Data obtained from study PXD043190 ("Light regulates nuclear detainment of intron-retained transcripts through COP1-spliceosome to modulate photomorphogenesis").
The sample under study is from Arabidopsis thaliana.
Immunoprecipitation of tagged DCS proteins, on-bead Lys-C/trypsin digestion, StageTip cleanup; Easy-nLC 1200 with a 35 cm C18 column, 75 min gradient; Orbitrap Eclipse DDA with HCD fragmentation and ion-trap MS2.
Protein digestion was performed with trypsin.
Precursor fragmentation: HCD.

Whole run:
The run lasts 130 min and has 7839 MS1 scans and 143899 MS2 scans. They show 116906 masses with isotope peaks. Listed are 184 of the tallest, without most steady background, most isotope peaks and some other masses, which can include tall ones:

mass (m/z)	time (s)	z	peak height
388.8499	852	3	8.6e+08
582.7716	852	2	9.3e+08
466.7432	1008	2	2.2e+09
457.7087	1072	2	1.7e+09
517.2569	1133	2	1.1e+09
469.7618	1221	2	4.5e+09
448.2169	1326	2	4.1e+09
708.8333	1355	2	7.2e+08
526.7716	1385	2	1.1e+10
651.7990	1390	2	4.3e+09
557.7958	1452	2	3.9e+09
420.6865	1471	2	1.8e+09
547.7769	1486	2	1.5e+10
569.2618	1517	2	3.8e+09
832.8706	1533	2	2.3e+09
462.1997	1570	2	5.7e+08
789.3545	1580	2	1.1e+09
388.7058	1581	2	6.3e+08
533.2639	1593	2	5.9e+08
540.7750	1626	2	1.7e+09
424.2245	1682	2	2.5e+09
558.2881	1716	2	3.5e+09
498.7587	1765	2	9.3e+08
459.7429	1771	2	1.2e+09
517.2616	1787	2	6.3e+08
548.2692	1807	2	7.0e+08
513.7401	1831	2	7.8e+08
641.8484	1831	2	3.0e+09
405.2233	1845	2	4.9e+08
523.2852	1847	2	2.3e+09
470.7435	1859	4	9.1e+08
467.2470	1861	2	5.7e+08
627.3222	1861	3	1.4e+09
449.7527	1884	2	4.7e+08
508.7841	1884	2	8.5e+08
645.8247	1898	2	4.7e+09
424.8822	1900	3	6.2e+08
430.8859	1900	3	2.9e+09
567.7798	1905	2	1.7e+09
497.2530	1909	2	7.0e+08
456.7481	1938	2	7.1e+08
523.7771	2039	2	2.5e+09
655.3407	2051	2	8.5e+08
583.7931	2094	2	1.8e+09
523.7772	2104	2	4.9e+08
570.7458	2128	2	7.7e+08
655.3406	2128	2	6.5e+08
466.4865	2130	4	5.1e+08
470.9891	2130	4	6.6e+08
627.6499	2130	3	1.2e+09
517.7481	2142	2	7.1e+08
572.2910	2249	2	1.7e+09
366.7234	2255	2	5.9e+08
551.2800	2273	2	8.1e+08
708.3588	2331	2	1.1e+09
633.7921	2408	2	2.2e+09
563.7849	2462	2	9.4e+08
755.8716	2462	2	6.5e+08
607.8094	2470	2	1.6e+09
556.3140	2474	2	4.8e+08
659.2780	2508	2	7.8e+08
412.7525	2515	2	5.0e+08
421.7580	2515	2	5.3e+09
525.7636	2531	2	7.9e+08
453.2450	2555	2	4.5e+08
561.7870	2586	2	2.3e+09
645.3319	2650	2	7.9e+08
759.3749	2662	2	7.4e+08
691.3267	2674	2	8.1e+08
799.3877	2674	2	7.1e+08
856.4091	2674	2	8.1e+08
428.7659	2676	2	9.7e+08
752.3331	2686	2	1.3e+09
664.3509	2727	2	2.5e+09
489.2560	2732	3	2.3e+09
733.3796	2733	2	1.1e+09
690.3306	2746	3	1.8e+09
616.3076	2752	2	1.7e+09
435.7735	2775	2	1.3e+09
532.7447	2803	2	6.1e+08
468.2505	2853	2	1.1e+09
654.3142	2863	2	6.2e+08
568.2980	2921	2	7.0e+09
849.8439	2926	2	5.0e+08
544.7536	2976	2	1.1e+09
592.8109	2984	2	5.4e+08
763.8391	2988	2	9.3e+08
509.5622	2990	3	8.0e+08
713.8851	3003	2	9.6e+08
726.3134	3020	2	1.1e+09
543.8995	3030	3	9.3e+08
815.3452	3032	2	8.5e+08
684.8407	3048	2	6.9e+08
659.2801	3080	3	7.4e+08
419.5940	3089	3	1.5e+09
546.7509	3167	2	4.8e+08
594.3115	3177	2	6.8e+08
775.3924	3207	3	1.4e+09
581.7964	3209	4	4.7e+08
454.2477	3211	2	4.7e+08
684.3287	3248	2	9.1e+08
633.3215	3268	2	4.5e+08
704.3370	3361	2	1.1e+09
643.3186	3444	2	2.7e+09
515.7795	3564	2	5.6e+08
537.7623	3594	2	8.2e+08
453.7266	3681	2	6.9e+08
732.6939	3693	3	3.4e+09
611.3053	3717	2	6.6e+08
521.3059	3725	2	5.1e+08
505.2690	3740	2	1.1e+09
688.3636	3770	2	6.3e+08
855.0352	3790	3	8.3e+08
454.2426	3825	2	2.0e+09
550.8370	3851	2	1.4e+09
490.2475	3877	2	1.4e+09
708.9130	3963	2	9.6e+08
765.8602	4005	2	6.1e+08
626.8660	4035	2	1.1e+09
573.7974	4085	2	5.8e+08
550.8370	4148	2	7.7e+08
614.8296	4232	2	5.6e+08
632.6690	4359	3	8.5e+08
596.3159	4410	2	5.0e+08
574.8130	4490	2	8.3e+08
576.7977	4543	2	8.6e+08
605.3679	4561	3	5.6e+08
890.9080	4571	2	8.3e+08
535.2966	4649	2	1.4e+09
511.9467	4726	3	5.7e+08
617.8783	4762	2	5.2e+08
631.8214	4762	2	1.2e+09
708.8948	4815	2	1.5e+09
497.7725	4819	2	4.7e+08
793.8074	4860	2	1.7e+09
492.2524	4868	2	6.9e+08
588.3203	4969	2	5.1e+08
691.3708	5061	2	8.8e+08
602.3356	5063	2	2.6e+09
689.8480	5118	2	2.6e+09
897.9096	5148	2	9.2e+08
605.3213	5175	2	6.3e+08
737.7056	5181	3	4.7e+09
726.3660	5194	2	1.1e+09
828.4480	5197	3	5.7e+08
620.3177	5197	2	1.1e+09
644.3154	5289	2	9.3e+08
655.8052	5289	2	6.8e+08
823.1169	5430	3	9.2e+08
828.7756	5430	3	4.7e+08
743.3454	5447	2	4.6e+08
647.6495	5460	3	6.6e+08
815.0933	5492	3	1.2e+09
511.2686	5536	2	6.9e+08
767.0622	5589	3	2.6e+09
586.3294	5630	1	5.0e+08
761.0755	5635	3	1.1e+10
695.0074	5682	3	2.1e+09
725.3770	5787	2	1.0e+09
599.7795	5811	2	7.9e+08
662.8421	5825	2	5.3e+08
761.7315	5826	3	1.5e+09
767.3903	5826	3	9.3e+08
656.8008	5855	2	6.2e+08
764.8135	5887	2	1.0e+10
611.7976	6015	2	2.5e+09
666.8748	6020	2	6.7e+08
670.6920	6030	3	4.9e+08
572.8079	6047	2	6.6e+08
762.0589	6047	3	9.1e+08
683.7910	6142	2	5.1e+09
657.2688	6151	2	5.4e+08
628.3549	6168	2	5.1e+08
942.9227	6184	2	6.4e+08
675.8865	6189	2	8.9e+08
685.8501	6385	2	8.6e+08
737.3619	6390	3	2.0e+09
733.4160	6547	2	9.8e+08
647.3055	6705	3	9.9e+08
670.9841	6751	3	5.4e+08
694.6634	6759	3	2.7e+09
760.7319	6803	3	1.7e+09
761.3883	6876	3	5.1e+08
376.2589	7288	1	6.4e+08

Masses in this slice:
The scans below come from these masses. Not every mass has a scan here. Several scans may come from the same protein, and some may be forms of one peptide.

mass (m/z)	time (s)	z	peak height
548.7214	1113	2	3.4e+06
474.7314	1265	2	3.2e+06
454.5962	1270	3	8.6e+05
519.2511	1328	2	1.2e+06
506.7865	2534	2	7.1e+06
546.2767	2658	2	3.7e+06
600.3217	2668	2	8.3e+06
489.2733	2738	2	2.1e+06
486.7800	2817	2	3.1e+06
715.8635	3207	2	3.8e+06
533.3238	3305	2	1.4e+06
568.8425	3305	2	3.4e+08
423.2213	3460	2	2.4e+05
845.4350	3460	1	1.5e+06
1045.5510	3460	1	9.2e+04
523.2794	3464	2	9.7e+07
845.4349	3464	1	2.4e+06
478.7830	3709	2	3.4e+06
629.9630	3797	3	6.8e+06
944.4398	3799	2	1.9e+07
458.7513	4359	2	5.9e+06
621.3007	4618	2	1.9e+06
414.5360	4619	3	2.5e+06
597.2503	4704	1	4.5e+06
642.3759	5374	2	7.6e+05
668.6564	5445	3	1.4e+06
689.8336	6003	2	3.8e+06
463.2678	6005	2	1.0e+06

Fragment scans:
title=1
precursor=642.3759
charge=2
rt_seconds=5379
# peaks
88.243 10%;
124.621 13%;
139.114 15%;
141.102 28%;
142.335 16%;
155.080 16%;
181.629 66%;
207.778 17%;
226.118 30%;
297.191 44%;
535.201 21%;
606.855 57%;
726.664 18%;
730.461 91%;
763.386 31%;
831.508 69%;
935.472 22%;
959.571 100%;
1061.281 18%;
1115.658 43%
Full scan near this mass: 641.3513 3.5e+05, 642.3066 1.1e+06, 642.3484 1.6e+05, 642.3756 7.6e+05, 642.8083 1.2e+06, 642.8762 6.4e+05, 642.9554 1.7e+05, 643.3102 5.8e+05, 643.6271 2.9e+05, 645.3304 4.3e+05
Possible sequences:
1. APGVQTPVIVRF | very strong, 99%
Protein: Catalase-2 (CAT2, P25819) (or a close relative)
What each peak is:
730.461  y6
831.508  y7
959.571  y8
1115.658  y10
606.855  y11++
226.118  b3
141.102  a2
155.080  internal PG

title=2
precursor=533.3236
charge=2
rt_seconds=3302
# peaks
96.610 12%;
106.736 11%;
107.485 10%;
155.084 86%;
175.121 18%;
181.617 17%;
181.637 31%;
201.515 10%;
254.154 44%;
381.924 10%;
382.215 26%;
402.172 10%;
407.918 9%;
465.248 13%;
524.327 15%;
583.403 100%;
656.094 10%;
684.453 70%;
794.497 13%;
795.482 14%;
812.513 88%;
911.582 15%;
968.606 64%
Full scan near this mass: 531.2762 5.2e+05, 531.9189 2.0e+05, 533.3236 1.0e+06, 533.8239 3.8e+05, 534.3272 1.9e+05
Possible sequences:
1. PGVQTPVIVR | very strong, 99%
Protein: Catalase-2 (CAT2, P25819) (or a close relative)
What each peak is:
175.121  y1
583.403  y5
684.453  y6
812.513  y7
911.582  y8
968.606  y9
155.084  b2
254.154  b3
382.215  b4
794.497  y7-H2O
795.482  y7-NH3
465.248  b5-H2O
524.327  prec-H2O++

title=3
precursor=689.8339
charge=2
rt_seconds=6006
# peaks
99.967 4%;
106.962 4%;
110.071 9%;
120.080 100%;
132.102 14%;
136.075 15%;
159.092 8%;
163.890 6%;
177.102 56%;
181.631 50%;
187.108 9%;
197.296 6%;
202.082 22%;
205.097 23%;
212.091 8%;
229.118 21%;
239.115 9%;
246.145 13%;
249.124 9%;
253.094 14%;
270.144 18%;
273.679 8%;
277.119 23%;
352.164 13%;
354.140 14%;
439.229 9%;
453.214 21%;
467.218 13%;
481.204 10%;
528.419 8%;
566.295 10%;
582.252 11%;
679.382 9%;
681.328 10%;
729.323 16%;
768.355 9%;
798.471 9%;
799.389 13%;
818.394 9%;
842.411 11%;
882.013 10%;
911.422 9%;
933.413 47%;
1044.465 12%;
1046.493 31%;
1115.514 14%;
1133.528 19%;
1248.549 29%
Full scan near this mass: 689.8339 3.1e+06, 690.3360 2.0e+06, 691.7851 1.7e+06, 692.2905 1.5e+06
Possible sequences:
1. GFFEVTHDISNL | very strong, 99%
Protein: Catalase-2 (CAT2, P25819) (or a close relative)
What each peak is:
132.102  y1
246.145  y2
799.389  y7
205.097  b2
352.164  b3
481.204  b4
681.328  b6
818.394  b7
933.413  b8
467.218  b8++
1046.493  b9
1133.528  b10
229.118  y2-NH3
1115.514  b10-H2O
177.102  a2
453.214  a4
202.082  internal SN
239.115  internal TH
249.124  internal FE-CO
253.094  internal HD
277.119  internal FE
354.140  internal THD
110.071  immonium H
120.080  immonium F

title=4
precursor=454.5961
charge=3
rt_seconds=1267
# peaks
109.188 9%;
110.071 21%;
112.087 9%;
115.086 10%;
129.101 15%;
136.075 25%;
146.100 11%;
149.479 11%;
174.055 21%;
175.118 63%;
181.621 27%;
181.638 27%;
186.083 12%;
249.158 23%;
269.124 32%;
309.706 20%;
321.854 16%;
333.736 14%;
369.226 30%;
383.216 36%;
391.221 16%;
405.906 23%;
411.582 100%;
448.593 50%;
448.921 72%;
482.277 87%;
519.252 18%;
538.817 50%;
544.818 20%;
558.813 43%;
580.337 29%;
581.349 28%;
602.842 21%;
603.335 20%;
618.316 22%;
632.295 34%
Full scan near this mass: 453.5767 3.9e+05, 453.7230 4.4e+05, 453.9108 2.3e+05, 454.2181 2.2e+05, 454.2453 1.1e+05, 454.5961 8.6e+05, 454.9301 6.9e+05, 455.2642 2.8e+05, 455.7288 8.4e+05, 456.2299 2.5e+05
Possible sequences:
1. ERIPERVVHAR | very strong, 99%
Protein: Catalase-2 (CAT2, P25819) (or a close relative)
What each peak is:
175.118  y1
383.216  y3
482.277  y4
581.349  y5
369.226  y6++
321.854  y8+++
538.817  y9++
411.582  y10+++
391.221  b6++
558.813  b9++
269.124  b2-NH3
448.593  prec-H2O+++
448.921  prec-NH3+++
110.071  immonium H
112.087  immonium R-NH3

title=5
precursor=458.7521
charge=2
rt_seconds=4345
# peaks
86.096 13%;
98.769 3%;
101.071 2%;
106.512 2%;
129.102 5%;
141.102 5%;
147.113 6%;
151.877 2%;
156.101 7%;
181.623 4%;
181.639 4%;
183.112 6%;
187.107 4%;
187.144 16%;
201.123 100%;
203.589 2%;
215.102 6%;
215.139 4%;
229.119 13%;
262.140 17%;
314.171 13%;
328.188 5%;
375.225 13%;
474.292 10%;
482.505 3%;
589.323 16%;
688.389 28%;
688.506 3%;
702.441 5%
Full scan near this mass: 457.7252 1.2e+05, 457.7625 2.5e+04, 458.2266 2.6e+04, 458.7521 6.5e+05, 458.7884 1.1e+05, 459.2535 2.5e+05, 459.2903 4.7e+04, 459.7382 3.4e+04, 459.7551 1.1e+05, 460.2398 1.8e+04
Possible sequences: no reliable match

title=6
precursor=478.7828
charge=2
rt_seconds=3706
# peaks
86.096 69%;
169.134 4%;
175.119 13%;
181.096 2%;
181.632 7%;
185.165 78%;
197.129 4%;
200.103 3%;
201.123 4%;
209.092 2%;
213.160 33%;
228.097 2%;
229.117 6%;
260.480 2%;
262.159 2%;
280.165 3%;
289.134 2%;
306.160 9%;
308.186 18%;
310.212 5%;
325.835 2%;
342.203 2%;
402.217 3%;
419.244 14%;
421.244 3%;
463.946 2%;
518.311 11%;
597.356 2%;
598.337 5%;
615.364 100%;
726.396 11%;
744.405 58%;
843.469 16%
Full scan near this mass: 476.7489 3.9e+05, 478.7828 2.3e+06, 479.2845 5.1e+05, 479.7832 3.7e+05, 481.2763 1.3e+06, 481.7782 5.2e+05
Possible sequences:
1. IVEPVLMR | very strong, 99%
Protein: Cycloartenol synthase (CAS1, P38605)
What each peak is:
175.119  y1
306.160  y2
419.244  y3
518.311  y4
615.364  y5
308.186  y5++
744.405  y6
843.469  y7
213.160  b2
342.203  b3
289.134  y2-NH3
402.217  y3-NH3
598.337  y5-NH3
726.396  y6-H2O
421.244  b4-H2O
185.165  a2
169.134  internal PV-CO
197.129  internal PV
201.123  internal VE-CO
229.117  internal VE
310.212  internal PVL
86.096  immonium L/I

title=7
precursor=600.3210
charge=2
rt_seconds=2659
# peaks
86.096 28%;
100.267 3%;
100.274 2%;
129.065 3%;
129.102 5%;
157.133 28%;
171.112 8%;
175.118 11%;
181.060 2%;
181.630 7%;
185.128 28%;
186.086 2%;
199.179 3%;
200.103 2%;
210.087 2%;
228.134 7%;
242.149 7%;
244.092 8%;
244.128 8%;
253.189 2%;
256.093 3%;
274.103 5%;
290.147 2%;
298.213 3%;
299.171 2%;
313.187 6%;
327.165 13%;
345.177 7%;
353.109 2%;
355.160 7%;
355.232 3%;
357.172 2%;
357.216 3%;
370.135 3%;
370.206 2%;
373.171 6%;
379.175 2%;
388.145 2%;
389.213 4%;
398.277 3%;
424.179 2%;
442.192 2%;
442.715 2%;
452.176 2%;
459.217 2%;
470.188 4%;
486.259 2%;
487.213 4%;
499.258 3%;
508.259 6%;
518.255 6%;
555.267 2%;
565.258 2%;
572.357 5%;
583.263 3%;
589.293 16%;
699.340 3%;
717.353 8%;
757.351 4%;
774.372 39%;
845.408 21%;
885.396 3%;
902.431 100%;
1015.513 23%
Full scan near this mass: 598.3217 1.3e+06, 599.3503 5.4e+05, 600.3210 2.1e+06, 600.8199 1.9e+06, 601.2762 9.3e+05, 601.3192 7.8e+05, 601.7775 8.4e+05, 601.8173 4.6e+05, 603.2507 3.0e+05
Possible sequences:
1. ALIGAGQAEVDR | very strong, 99%
Protein: Cycloartenol synthase (CAS1, P38605)
What each peak is:
175.118  y1
290.147  y2
389.213  y3
518.255  y4
589.293  y5
717.353  y6
774.372  y7
845.408  y8
902.431  y9
1015.513  y10
508.259  y10++
185.128  b2
298.213  b3
355.232  b4
699.340  y6-H2O
757.351  y7-NH3
379.175  y7-NH3++
885.396  y9-NH3
442.715  y9-H2O++
499.258  y10-H2O++
157.133  a2
129.065  internal GA
171.112  internal IG
186.086  internal GQ
200.103  internal QA
242.149  internal IGA
299.171  internal IGAG
86.096  immonium L/I

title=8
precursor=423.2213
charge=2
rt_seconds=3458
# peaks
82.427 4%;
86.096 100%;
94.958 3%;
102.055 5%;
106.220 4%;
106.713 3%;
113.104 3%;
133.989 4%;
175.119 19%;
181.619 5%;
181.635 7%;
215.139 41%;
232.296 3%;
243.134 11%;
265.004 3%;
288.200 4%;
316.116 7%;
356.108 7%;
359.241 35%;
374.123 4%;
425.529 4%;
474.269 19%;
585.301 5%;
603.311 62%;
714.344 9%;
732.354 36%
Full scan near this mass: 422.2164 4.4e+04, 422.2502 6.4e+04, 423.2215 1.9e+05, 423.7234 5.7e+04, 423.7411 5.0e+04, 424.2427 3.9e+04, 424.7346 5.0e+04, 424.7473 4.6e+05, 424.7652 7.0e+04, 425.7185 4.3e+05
Possible sequences:
1. LEEDAIR | very strong, 99%
Protein: Catalase-2 (CAT2, P25819)
What each peak is:
175.119  y1
288.200  y2
359.241  y3
474.269  y4
603.311  y5
732.354  y6
243.134  b2
585.301  y5-H2O
714.344  y6-H2O
215.139  a2
316.116  internal EDA
356.108  internal EED-H2O
374.123  internal EED
86.096  immonium L/I
102.055  immonium E

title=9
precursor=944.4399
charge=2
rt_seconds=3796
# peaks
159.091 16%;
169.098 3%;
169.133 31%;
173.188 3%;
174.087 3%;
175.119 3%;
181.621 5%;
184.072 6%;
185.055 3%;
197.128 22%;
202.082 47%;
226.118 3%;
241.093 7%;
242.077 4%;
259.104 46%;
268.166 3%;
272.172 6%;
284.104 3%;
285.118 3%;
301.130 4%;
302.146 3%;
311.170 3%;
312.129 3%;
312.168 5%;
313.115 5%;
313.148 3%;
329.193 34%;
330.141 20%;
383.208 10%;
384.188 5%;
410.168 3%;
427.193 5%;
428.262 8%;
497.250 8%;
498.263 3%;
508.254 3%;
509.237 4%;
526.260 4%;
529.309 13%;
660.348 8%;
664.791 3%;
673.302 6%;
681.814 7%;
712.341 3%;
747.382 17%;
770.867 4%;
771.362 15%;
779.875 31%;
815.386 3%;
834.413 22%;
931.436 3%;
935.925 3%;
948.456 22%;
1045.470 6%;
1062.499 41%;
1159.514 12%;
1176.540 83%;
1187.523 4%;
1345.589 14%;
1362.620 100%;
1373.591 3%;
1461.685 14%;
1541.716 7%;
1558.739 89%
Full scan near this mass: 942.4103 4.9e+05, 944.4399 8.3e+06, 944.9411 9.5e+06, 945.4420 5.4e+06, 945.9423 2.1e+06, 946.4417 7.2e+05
Possible sequences:
1. NSGAPVWNNNSSMTVGPR | very strong, 99%
Protein: Catalase-2 (CAT2, P25819)
What each peak is:
175.119  y1
272.172  y2
329.193  y3
428.262  y4
529.309  y5
660.348  y6
747.382  y7
834.413  y8
948.456  y9
1062.499  y10
1176.540  y11
1362.620  y12
681.814  y12++
1461.685  y13
1558.739  y14
779.875  y14++
815.386  y15++
202.082  b2
259.104  b3
330.141  b4
427.193  b5
526.260  b6
712.341  b7
312.168  y3-NH3
931.436  y9-NH3
1045.470  y10-NH3
1159.514  y11-NH3
1345.589  y12-NH3
673.302  y12-NH3++
1541.716  y14-NH3
770.867  y14-H2O++
771.362  y14-NH3++
184.072  b2-H2O
185.055  b2-NH3
241.093  b3-H2O
242.077  b3-NH3
312.129  b4-H2O
313.115  b4-NH3
410.168  b5-NH3
508.254  b6-H2O
509.237  b6-NH3
174.087  a2
302.146  a4
935.925  prec-NH3++
169.098  internal AP
169.133  internal PV-CO
197.128  internal PV
226.118  internal GAP
268.166  internal APV
301.130  internal WN
313.148  internal SGAP
383.208  internal PVW
497.250  internal PVWN
159.091  immonium W

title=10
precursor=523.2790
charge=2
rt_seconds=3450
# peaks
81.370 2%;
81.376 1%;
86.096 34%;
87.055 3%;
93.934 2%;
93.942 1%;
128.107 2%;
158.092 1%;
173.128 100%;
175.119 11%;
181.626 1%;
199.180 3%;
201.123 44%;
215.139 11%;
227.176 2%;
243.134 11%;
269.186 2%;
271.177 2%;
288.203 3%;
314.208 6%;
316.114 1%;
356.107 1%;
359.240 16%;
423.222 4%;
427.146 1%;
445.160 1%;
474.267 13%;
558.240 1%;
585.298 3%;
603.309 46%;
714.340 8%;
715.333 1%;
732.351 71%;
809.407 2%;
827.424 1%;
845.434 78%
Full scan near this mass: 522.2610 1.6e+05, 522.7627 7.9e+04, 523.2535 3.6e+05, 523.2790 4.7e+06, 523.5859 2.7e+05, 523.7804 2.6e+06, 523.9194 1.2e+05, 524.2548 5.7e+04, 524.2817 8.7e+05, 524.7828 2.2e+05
Compared with scan 8, the neutral mass is about 200.12 Da heavier. The peaks in common include that scan's y1, y2, y3, y4, y5 and y6.
Possible sequences:
1. SLLEEDAIR | very strong, 99%
Protein: Catalase-2 (CAT2, P25819)
What each peak is:
175.119  y1
288.203  y2
359.240  y3
474.267  y4
603.309  y5
732.351  y6
845.434  y7
423.222  y7++
201.123  b2
314.208  b3
158.092  y1-NH3
271.177  y2-NH3
585.298  y5-H2O
714.340  y6-H2O
715.333  y6-NH3
827.424  y7-H2O
173.128  a2
199.180  internal LL-CO
215.139  internal LE-CO
227.176  internal LL
243.134  internal LE
316.114  internal EDA
445.160  internal EEDA
86.096  immonium L/I

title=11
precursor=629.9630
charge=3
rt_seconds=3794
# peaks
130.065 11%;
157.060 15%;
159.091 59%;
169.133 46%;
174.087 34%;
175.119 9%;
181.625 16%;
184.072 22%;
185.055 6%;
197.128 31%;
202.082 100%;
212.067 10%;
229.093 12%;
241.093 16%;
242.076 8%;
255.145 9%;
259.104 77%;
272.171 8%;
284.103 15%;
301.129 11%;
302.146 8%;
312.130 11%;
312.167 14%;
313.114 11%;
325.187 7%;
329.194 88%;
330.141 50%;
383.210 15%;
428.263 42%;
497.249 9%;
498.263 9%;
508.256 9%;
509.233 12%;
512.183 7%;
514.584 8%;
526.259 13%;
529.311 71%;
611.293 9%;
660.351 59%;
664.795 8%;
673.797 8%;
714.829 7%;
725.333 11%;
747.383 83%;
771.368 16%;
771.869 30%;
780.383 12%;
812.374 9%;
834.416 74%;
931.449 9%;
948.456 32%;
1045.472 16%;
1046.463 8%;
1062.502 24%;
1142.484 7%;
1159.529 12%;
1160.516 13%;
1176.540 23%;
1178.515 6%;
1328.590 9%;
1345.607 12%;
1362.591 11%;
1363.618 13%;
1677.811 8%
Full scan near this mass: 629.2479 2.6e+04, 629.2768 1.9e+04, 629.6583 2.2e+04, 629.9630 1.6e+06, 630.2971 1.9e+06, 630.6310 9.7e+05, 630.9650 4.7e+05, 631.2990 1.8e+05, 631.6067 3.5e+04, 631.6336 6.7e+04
Same neutral mass as scan 9, at another charge and at about the same time. The peaks in common include that scan's y4, y5, y6, y7, y8, y9, y10 and y11.
Possible sequences:
1. NSGAPVWNNNSSMTVGPR | very strong, 99%
Protein: Catalase-2 (CAT2, P25819)
What each peak is:
175.119  y1
272.171  y2
329.194  y3
428.263  y4
529.311  y5
660.351  y6
747.383  y7
834.416  y8
948.456  y9
1062.502  y10
1176.540  y11
202.082  b2
259.104  b3
330.141  b4
526.259  b6
255.145  y2-NH3
312.167  y3-NH3
1045.472  y10-NH3
1159.529  y11-NH3
1345.607  y12-NH3
771.368  y14-NH3++
184.072  b2-H2O
185.055  b2-NH3
241.093  b3-H2O
242.076  b3-NH3
312.130  b4-H2O
313.114  b4-NH3
508.256  b6-H2O
509.233  b6-NH3
174.087  a2
302.146  a4
169.133  internal PV-CO
197.128  internal PV
229.093  internal NN
301.129  internal WN
325.187  internal GAPV
383.210  internal PVW
497.249  internal PVWN
611.293  internal PVWNN
725.333  internal PVWNNN
159.091  immonium W

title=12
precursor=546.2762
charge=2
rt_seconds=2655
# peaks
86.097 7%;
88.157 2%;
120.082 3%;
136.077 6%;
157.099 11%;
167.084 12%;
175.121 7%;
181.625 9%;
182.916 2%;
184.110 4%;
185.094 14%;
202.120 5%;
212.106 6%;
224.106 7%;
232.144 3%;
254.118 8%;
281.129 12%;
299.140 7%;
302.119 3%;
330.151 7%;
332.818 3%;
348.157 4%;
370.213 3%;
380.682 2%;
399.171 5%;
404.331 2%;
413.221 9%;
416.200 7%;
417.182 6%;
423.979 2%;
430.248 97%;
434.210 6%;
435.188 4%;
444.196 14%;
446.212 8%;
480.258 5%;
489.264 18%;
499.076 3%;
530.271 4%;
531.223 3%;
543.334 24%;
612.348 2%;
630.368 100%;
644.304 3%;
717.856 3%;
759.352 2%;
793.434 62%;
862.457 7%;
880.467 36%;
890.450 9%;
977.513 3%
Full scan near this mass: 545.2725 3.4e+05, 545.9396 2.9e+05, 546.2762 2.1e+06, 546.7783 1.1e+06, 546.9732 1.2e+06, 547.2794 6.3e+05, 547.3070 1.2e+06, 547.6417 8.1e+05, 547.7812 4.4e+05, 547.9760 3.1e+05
Possible sequences:
1. GGPSYSIPTGR | very strong, 99%
Protein: Peroxidase 57 (PER57, Q43729)
What each peak is:
175.121  y1
232.144  y2
430.248  y4
543.334  y5
630.368  y6
793.434  y7
880.467  y8
977.513  y9
489.264  y9++
212.106  b3
299.140  b4
413.221  y4-NH3
862.457  y8-H2O
480.258  y9-H2O++
281.129  b4-H2O
444.196  b5-H2O
531.223  b6-H2O
184.110  a3
157.099  internal PS-CO
167.084  internal PS-H2O
185.094  internal PS
86.097  immonium L/I
136.077  immonium Y

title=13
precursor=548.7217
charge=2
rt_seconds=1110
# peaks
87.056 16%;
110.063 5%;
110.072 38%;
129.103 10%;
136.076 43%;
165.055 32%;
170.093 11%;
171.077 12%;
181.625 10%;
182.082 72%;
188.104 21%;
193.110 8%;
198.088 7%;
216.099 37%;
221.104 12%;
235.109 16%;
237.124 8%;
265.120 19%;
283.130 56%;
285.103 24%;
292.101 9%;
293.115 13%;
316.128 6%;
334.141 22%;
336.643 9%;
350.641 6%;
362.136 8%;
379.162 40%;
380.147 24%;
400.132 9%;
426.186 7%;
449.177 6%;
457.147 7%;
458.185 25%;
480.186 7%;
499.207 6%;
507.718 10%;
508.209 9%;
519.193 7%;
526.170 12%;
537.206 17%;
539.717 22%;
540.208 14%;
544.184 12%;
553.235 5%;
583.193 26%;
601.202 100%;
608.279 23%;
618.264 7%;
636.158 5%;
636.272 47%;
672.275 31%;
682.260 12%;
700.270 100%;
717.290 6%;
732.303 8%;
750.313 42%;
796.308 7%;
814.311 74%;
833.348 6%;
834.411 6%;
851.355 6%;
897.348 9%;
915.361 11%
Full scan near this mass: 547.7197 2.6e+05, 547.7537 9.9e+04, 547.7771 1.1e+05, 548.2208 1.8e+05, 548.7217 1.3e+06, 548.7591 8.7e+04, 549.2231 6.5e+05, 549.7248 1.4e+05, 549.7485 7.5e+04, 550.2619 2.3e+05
Possible sequences:
1. HM(ox)DGSGVNTY | strong, 95%
Protein: Catalase-2 (CAT2, P25819)
What each peak is:
182.082  y1
283.130  y2
285.103  b2
400.132  b3
457.147  b4
544.184  b5
601.202  b6
700.270  b7
350.641  b7++
814.311  b8
915.361  b9
458.185  b9++
265.120  y2-H2O
379.162  y3-H2O
380.147  y3-NH3
221.104  b2-CH4SO
480.186  b5-CH4SO
526.170  b5-H2O
537.206  b6-CH4SO
583.193  b6-H2O
292.101  b6-H2O++
636.272  b7-CH4SO
682.260  b7-H2O
750.313  b8-CH4SO
796.308  b8-H2O
897.348  b9-H2O
449.177  b9-H2O++
672.275  a7
539.717  prec-H2O++
540.208  prec-NH3++
188.104  internal NT-CO
198.088  internal NT-H2O
216.099  internal NT
87.056  immonium N
110.072  immonium H
136.076  immonium Y

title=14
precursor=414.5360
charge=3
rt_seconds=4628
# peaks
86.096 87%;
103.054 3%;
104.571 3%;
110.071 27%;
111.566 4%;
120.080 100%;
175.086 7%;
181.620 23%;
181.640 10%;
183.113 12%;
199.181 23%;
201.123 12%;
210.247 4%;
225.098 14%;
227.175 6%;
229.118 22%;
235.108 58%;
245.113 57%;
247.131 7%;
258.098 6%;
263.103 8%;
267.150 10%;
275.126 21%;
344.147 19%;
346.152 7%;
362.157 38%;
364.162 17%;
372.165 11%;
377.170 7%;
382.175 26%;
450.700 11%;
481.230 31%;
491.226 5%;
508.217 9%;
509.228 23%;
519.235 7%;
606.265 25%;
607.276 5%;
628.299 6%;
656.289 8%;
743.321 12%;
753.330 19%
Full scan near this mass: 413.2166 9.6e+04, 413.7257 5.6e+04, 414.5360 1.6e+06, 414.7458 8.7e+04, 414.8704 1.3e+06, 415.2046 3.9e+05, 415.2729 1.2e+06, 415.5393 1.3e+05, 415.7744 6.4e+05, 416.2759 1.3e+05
Possible sequences:
1. ILDFFSHHPE | very strong, 99%
Protein: Catalase-2 (CAT2, P25819) (or a close relative)
What each peak is:
245.113  y2
382.175  y3
519.235  y4
606.265  y5
753.330  y6
377.170  y6++
450.700  y7++
508.217  y8++
227.175  b2
364.162  y3-H2O
199.181  a2
201.123  internal LD-CO
225.098  internal SH
229.118  internal LD
235.108  internal FS
247.131  internal HH-CO
263.103  internal DF
275.126  internal HH
344.147  internal SHH-H2O
362.157  internal SHH
372.165  internal FSH
509.228  internal FSHH
86.096  immonium L/I
110.071  immonium H
120.080  immonium F

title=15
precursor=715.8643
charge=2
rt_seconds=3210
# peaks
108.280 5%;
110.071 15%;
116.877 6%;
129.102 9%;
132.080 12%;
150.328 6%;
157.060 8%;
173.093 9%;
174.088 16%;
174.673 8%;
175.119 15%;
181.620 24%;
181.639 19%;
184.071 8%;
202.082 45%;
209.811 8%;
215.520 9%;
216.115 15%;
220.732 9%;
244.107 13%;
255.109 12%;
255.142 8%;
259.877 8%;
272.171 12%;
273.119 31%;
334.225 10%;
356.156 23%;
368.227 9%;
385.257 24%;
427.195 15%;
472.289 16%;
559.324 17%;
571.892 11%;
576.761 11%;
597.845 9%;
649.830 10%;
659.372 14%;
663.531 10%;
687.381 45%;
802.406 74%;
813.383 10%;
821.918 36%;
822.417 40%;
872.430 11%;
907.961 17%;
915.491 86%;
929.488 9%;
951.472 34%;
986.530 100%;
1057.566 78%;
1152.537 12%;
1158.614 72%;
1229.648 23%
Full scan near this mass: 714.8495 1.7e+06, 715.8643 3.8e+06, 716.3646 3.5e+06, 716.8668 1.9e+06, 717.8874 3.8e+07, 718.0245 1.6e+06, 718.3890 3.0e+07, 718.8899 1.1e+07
Possible sequences:
1. NSATAALDQSSPLR | very strong, 99%
Protein: Peroxidase 57 (PER57, Q43729)
What each peak is:
175.119  y1
385.257  y3
472.289  y4
559.324  y5
687.381  y6
802.406  y7
915.491  y8
986.530  y9
1057.566  y10
1158.614  y11
1229.648  y12
202.082  b2
273.119  b3
368.227  y3-NH3
184.071  b2-H2O
255.109  b3-H2O
356.156  b4-H2O
427.195  b5-H2O
174.088  a2
173.093  internal AT

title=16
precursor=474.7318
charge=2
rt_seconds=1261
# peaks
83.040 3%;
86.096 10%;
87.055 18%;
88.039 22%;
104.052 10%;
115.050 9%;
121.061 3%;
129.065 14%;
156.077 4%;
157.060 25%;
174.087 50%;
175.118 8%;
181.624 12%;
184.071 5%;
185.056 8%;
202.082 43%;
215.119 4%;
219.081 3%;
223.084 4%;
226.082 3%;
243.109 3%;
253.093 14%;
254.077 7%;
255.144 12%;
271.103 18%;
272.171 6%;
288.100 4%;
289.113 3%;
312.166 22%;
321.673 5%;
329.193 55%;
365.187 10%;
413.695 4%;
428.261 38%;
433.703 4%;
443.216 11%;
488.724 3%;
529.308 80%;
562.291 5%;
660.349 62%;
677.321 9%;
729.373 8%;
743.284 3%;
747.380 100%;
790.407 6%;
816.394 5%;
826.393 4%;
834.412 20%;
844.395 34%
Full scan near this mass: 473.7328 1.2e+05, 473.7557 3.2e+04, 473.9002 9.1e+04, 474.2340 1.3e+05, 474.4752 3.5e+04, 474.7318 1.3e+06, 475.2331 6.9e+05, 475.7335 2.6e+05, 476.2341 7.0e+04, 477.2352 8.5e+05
Against scan 9, the neutral mass is about 939.42 Da lighter. Recurring here: scan 9's y1, y2, y3, y4, y5, y6, y7 and y8.
Possible sequences:
1. NSSMTVGPR | very strong, 99%
Protein: Catalase-2 (CAT2, P25819)
What each peak is:
175.118  y1
272.171  y2
329.193  y3
428.261  y4
529.308  y5
660.349  y6
747.380  y7
834.412  y8
202.082  b2
289.113  b3
255.144  y2-NH3
312.166  y3-NH3
321.673  y6-H2O++
729.373  y7-H2O
365.187  y7-H2O++
816.394  y8-H2O
184.071  b2-H2O
185.056  b2-NH3
271.103  b3-H2O
87.055  a1
174.087  a2
219.081  internal SM
104.052  immonium M

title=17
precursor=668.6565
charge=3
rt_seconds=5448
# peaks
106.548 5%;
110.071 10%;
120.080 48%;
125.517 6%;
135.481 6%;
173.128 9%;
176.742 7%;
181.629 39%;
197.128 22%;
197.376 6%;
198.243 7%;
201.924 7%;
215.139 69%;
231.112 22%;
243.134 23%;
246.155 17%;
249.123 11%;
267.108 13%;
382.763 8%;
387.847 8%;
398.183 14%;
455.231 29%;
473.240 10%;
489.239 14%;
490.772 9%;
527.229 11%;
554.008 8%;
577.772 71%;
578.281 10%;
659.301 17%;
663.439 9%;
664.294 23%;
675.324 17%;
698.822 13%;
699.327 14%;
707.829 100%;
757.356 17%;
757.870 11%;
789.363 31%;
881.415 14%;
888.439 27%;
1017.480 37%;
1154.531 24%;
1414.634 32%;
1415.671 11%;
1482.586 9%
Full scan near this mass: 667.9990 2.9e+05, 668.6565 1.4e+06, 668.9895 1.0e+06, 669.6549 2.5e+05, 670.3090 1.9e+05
Possible sequences:
1. ELFTVPYHEVNWNEAR | very strong, 99%
Protein: Cycloartenol synthase (CAS1, P38605)
What each peak is:
246.155  y2
489.239  y4
675.324  y5
789.363  y6
888.439  y7
1017.480  y8
1154.531  y9
577.772  y9++
659.301  y10++
1414.634  y11
707.829  y11++
757.356  y12++
881.415  y14++
243.134  b2
698.822  y11-H2O++
699.327  y11-NH3++
473.240  b4-H2O
215.139  a2
197.128  internal VP
231.112  internal FT-H2O
249.123  internal FT
267.108  internal HE
398.183  internal PYH
110.071  immonium H
120.080  immonium F

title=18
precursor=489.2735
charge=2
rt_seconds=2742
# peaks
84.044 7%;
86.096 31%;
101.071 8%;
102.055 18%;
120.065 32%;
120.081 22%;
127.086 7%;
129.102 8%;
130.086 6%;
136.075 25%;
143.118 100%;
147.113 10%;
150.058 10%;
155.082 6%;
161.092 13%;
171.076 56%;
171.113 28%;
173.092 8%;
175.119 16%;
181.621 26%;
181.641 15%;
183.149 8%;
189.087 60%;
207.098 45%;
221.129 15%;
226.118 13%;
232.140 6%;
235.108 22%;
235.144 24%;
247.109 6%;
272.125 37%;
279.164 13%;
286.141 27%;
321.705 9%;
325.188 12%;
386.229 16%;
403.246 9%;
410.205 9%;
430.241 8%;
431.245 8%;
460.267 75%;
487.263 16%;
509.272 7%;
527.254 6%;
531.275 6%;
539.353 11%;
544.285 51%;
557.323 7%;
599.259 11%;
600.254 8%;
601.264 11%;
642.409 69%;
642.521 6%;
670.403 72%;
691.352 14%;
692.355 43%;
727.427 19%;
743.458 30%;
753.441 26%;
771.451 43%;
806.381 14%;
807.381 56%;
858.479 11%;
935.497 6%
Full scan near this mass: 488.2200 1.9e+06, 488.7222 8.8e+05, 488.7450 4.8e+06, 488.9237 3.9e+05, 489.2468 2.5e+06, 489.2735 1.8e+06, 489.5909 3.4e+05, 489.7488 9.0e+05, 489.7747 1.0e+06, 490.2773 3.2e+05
Possible sequences:
1. RFVGPITST | very strong, 99%
Protein: Cycloartenol synthase (CAS1, P38605)
What each peak is:
120.065  y1
207.098  y2
403.246  b3
460.267  b4
557.323  b5
279.164  b5++
670.403  b6
771.451  b7
386.229  b7++
858.479  b8
102.055  y1-H2O
189.087  y2-H2O
753.441  b7-H2O
642.409  a6
743.458  a7
86.096  immonium L/I
120.081  immonium F

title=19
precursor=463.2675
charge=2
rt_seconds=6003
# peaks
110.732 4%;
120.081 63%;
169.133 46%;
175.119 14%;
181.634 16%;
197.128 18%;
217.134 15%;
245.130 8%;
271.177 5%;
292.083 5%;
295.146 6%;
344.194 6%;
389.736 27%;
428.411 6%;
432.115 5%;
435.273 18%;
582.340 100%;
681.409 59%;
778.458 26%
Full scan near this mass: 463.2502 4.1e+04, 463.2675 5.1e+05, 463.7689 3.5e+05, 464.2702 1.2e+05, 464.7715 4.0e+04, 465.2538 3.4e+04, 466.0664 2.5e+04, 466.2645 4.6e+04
Possible sequences:
1. FPVFFIR | very strong, 99%
Protein: Catalase-2 (CAT2, P25819) (or a close relative)
What each peak is:
175.119  y1
435.273  y3
582.340  y4
681.409  y5
778.458  y6
389.736  y6++
245.130  b2
344.194  b3
271.177  y2-NH3
217.134  a2
169.133  internal PV-CO
197.128  internal PV
295.146  internal FF
120.081  immonium F

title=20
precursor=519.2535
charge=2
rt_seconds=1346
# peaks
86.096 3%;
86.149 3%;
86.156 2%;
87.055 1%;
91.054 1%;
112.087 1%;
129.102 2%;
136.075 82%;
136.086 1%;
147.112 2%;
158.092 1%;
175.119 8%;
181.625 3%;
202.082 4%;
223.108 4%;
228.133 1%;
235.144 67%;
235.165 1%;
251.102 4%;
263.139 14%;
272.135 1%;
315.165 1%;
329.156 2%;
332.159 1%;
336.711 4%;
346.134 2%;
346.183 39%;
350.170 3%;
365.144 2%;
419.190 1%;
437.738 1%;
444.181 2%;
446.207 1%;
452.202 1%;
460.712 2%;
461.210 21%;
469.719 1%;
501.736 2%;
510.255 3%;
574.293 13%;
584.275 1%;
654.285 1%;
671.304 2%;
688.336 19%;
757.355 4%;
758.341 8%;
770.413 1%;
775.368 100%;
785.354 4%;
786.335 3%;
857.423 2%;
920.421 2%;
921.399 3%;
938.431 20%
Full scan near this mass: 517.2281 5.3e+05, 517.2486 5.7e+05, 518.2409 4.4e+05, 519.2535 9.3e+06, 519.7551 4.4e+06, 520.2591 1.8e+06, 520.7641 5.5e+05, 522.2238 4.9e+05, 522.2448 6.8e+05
Possible sequences:
1. VYSNLDGNR | very strong, 99%
Protein: Cycloartenol synthase (CAS1, P38605)
What each peak is:
175.119  y1
346.183  y3
461.210  y4
574.293  y5
688.336  y6
775.368  y7
938.431  y8
469.719  y8++
263.139  b2
350.170  b3
158.092  y1-NH3
272.135  y2-NH3
329.156  y3-NH3
444.181  y4-NH3
671.304  y6-NH3
757.355  y7-H2O
758.341  y7-NH3
920.421  y8-H2O
921.399  y8-NH3
460.712  y8-H2O++
332.159  b3-H2O
446.207  b4-H2O
235.144  a2
202.082  internal SN
223.108  internal YS-CO
228.133  internal NL
251.102  internal YS
315.165  internal SNL
365.144  internal YSN
86.096  immonium L/I
87.055  immonium N
112.087  immonium R-NH3
136.075  immonium Y

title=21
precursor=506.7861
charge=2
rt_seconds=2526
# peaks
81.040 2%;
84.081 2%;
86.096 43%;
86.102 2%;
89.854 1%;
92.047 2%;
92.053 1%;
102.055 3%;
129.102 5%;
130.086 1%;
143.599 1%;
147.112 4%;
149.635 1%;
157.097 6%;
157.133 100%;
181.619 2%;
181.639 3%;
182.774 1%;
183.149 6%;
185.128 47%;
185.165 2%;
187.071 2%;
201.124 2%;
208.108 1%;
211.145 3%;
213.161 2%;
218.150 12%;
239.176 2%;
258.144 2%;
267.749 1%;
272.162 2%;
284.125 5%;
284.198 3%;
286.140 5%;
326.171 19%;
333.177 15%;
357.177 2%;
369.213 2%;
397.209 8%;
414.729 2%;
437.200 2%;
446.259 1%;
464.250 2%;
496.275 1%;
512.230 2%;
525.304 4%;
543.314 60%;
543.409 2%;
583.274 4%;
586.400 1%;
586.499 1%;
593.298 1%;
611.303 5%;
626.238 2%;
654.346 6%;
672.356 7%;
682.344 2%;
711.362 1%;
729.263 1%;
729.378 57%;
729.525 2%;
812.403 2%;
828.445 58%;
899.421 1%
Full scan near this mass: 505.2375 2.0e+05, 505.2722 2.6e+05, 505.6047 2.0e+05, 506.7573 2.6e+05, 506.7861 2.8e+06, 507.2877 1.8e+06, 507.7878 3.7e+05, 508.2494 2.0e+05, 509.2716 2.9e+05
Possible sequences:
1. AIVGEPIDAK | very strong, 99%
Protein: Cycloartenol synthase (CAS1, P38605)
What each peak is:
147.112  y1
218.150  y2
333.177  y3
446.259  y4
543.314  y5
272.162  y5++
672.356  y6
729.378  y7
828.445  y8
414.729  y8++
185.128  b2
284.198  b3
129.102  y1-H2O
130.086  y1-NH3
201.124  y2-NH3
525.304  y5-H2O
654.346  y6-H2O
711.362  y7-H2O
157.133  a2
157.097  internal VG
183.149  internal PI-CO
185.165  internal IV-CO
187.071  internal GE
211.145  internal PI
213.161  internal IV
284.125  internal GEP
286.140  internal VGE
326.171  internal PID
397.209  internal GEPI
84.081  immonium K-NH3
86.096  immonium L/I
102.055  immonium E

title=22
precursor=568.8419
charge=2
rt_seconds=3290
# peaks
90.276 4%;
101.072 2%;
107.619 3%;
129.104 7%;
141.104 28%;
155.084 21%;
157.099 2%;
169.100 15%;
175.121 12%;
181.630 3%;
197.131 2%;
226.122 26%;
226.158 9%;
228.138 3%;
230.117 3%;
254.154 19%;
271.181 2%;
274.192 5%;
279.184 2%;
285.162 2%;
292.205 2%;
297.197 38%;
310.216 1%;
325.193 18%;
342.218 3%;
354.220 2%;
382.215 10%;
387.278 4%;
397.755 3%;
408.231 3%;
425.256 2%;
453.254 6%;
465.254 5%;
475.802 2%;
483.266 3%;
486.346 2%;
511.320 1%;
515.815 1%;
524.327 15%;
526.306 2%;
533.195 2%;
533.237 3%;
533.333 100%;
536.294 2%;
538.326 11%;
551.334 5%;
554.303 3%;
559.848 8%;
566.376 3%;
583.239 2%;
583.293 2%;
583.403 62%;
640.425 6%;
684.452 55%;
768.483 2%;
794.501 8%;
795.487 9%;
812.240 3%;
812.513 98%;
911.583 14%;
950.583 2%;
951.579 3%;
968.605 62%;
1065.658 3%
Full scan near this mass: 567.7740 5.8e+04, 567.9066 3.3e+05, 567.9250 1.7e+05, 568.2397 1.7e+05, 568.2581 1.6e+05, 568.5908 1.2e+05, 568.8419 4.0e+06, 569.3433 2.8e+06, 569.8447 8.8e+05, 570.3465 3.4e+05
Against scan 2, this peptide measures about 71.04 Da heavier. The two peak together, so the shorter may have broken off the longer in the ion source. The peaks in common include that scan's y1, y5, y6, y7, y8 and y9. Shifted by that mass: scan 2's b2 to 226.122 (b3 here), b3 to 325.193 (b4 here), b4 to 453.254 (b5 here).
Possible sequences:
1. APGVQTPVIVR | very strong, 99%
Protein: Catalase-2 (CAT2, P25819) (or a close relative)
What each peak is:
175.121  y1
274.192  y2
387.278  y3
486.346  y4
583.403  y5
292.205  y5++
684.452  y6
812.513  y7
911.583  y8
968.605  y9
1065.658  y10
533.333  y10++
169.100  b2
226.122  b3
325.193  b4
453.254  b5
554.303  b6
566.376  y5-NH3
794.501  y7-H2O
795.487  y7-NH3
397.755  y7-H2O++
951.579  y9-NH3
475.802  y9-H2O++
524.327  y10-H2O++
536.294  b6-H2O
141.104  a2
297.197  a4
425.256  a5
526.306  a6
559.848  prec-H2O++
129.104  internal GV-CO
155.084  internal PG
157.099  internal GV
197.131  internal PV
228.138  internal VQ
230.117  internal QT
254.154  internal PGV
285.162  internal GVQ
310.216  internal PVI
382.215  internal PGVQ
483.266  internal PGVQT
101.072  immonium Q

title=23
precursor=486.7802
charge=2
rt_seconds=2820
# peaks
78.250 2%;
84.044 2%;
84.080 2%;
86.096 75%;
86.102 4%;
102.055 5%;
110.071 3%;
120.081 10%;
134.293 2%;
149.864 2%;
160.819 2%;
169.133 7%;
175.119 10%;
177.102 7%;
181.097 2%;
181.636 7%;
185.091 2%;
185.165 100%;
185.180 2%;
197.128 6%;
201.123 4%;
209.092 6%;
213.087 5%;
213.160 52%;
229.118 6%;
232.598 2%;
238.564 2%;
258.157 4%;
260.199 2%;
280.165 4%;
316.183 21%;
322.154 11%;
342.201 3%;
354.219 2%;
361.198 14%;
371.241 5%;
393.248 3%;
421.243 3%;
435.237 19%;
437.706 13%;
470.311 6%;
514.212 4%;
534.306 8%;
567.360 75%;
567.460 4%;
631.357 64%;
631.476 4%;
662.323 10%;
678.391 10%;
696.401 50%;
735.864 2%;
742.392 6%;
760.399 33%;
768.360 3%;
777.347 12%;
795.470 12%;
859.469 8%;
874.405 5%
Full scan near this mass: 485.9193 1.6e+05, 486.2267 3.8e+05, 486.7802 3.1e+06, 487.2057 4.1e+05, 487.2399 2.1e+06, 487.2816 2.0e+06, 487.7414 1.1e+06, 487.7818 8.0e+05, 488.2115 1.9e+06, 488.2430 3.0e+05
Compared with scan 6, the neutral mass is about 15.99 Da heavier. The peaks in common include that scan's b2, b3 and y1. Moved by the same mass, divided by the ion's charge: scan 6's y2 to 322.154, y3 to 435.237, y4 to 534.306, y5 to 631.357, y5++ to 316.183.
Possible sequences:
1. IVEPVLM(ox)R | very strong, 99%
Protein: Cycloartenol synthase (CAS1, P38605)
What each peak is:
175.119  y1
322.154  y2
435.237  y3
534.306  y4
631.357  y5
316.183  y5++
760.399  y6
859.469  y7
213.160  b2
342.201  b3
258.157  y2-CH4SO
371.241  y3-CH4SO
470.311  y4-CH4SO
567.360  y5-CH4SO
696.401  y6-CH4SO
742.392  y6-H2O
795.470  y7-CH4SO
421.243  b4-H2O
185.165  a2
169.133  internal PV-CO
197.128  internal PV
201.123  internal VE-CO
229.118  internal VE
84.044  immonium E-H2O
86.096  immonium L/I
102.055  immonium E

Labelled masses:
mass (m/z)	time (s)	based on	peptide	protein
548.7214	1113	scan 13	HM(ox)DGSGVNTY	CAT2
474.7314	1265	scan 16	NSSMTVGPR	CAT2
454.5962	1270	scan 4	ERIPERVVHAR	CAT2 (or a close relative)
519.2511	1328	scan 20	VYSNLDGNR	CAS1
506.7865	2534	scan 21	AIVGEPIDAK	CAS1
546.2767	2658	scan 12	GGPSYSIPTGR	PER57
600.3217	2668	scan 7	ALIGAGQAEVDR	CAS1
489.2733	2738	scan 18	RFVGPITST	CAS1
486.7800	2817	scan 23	IVEPVLM(ox)R	CAS1
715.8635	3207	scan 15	NSATAALDQSSPLR	PER57
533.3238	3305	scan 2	PGVQTPVIVR	CAT2 (or a close relative)
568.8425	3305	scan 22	APGVQTPVIVR	CAT2 (or a close relative)
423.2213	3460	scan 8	LEEDAIR	CAT2
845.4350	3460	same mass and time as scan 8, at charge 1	LEEDAIR	CAT2
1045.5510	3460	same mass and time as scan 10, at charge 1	SLLEEDAIR	CAT2
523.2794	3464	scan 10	SLLEEDAIR	CAT2
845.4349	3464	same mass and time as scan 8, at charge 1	LEEDAIR	CAT2
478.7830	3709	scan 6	IVEPVLMR	CAS1
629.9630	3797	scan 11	NSGAPVWNNNSSMTVGPR	CAT2
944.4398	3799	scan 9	NSGAPVWNNNSSMTVGPR	CAT2
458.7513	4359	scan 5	unlabelled	-
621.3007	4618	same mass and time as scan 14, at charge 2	ILDFFSHHPE	CAT2 (or a close relative)
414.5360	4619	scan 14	ILDFFSHHPE	CAT2 (or a close relative)
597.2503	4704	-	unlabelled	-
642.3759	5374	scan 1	APGVQTPVIVRF	CAT2 (or a close relative)
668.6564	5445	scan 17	ELFTVPYHEVNWNEAR	CAS1
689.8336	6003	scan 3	GFFEVTHDISNL	CAT2 (or a close relative)
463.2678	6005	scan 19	FPVFFIR	CAT2 (or a close relative)

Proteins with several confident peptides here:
- Scans 1, 2, 3, 4, 8, 9, 10, 11, 13, 14, 16, 19 and 22: 12 peptides of Catalase-2 (CAT2, P25819). These scans cover residues 20-37, 57-67, 73-84, 92-103, 140-146, 172-181, 201-210 and 234-242 of its 492 residues. 7 of the peptides could also come from a close relative.
- Scans 6, 7, 17, 18, 20, 21 and 23: 6 peptides of Cycloartenol synthase (CAS1, P38605). These scans cover residues 272-280, 287-302, 328-335, 501-510, 666-674 and 686-697 of its 759 residues.
- Scans 12 and 15: 2 peptides of Peroxidase 57 (PER57, Q43729). These scans cover residues 131-141 and 226-239 of its 313 residues.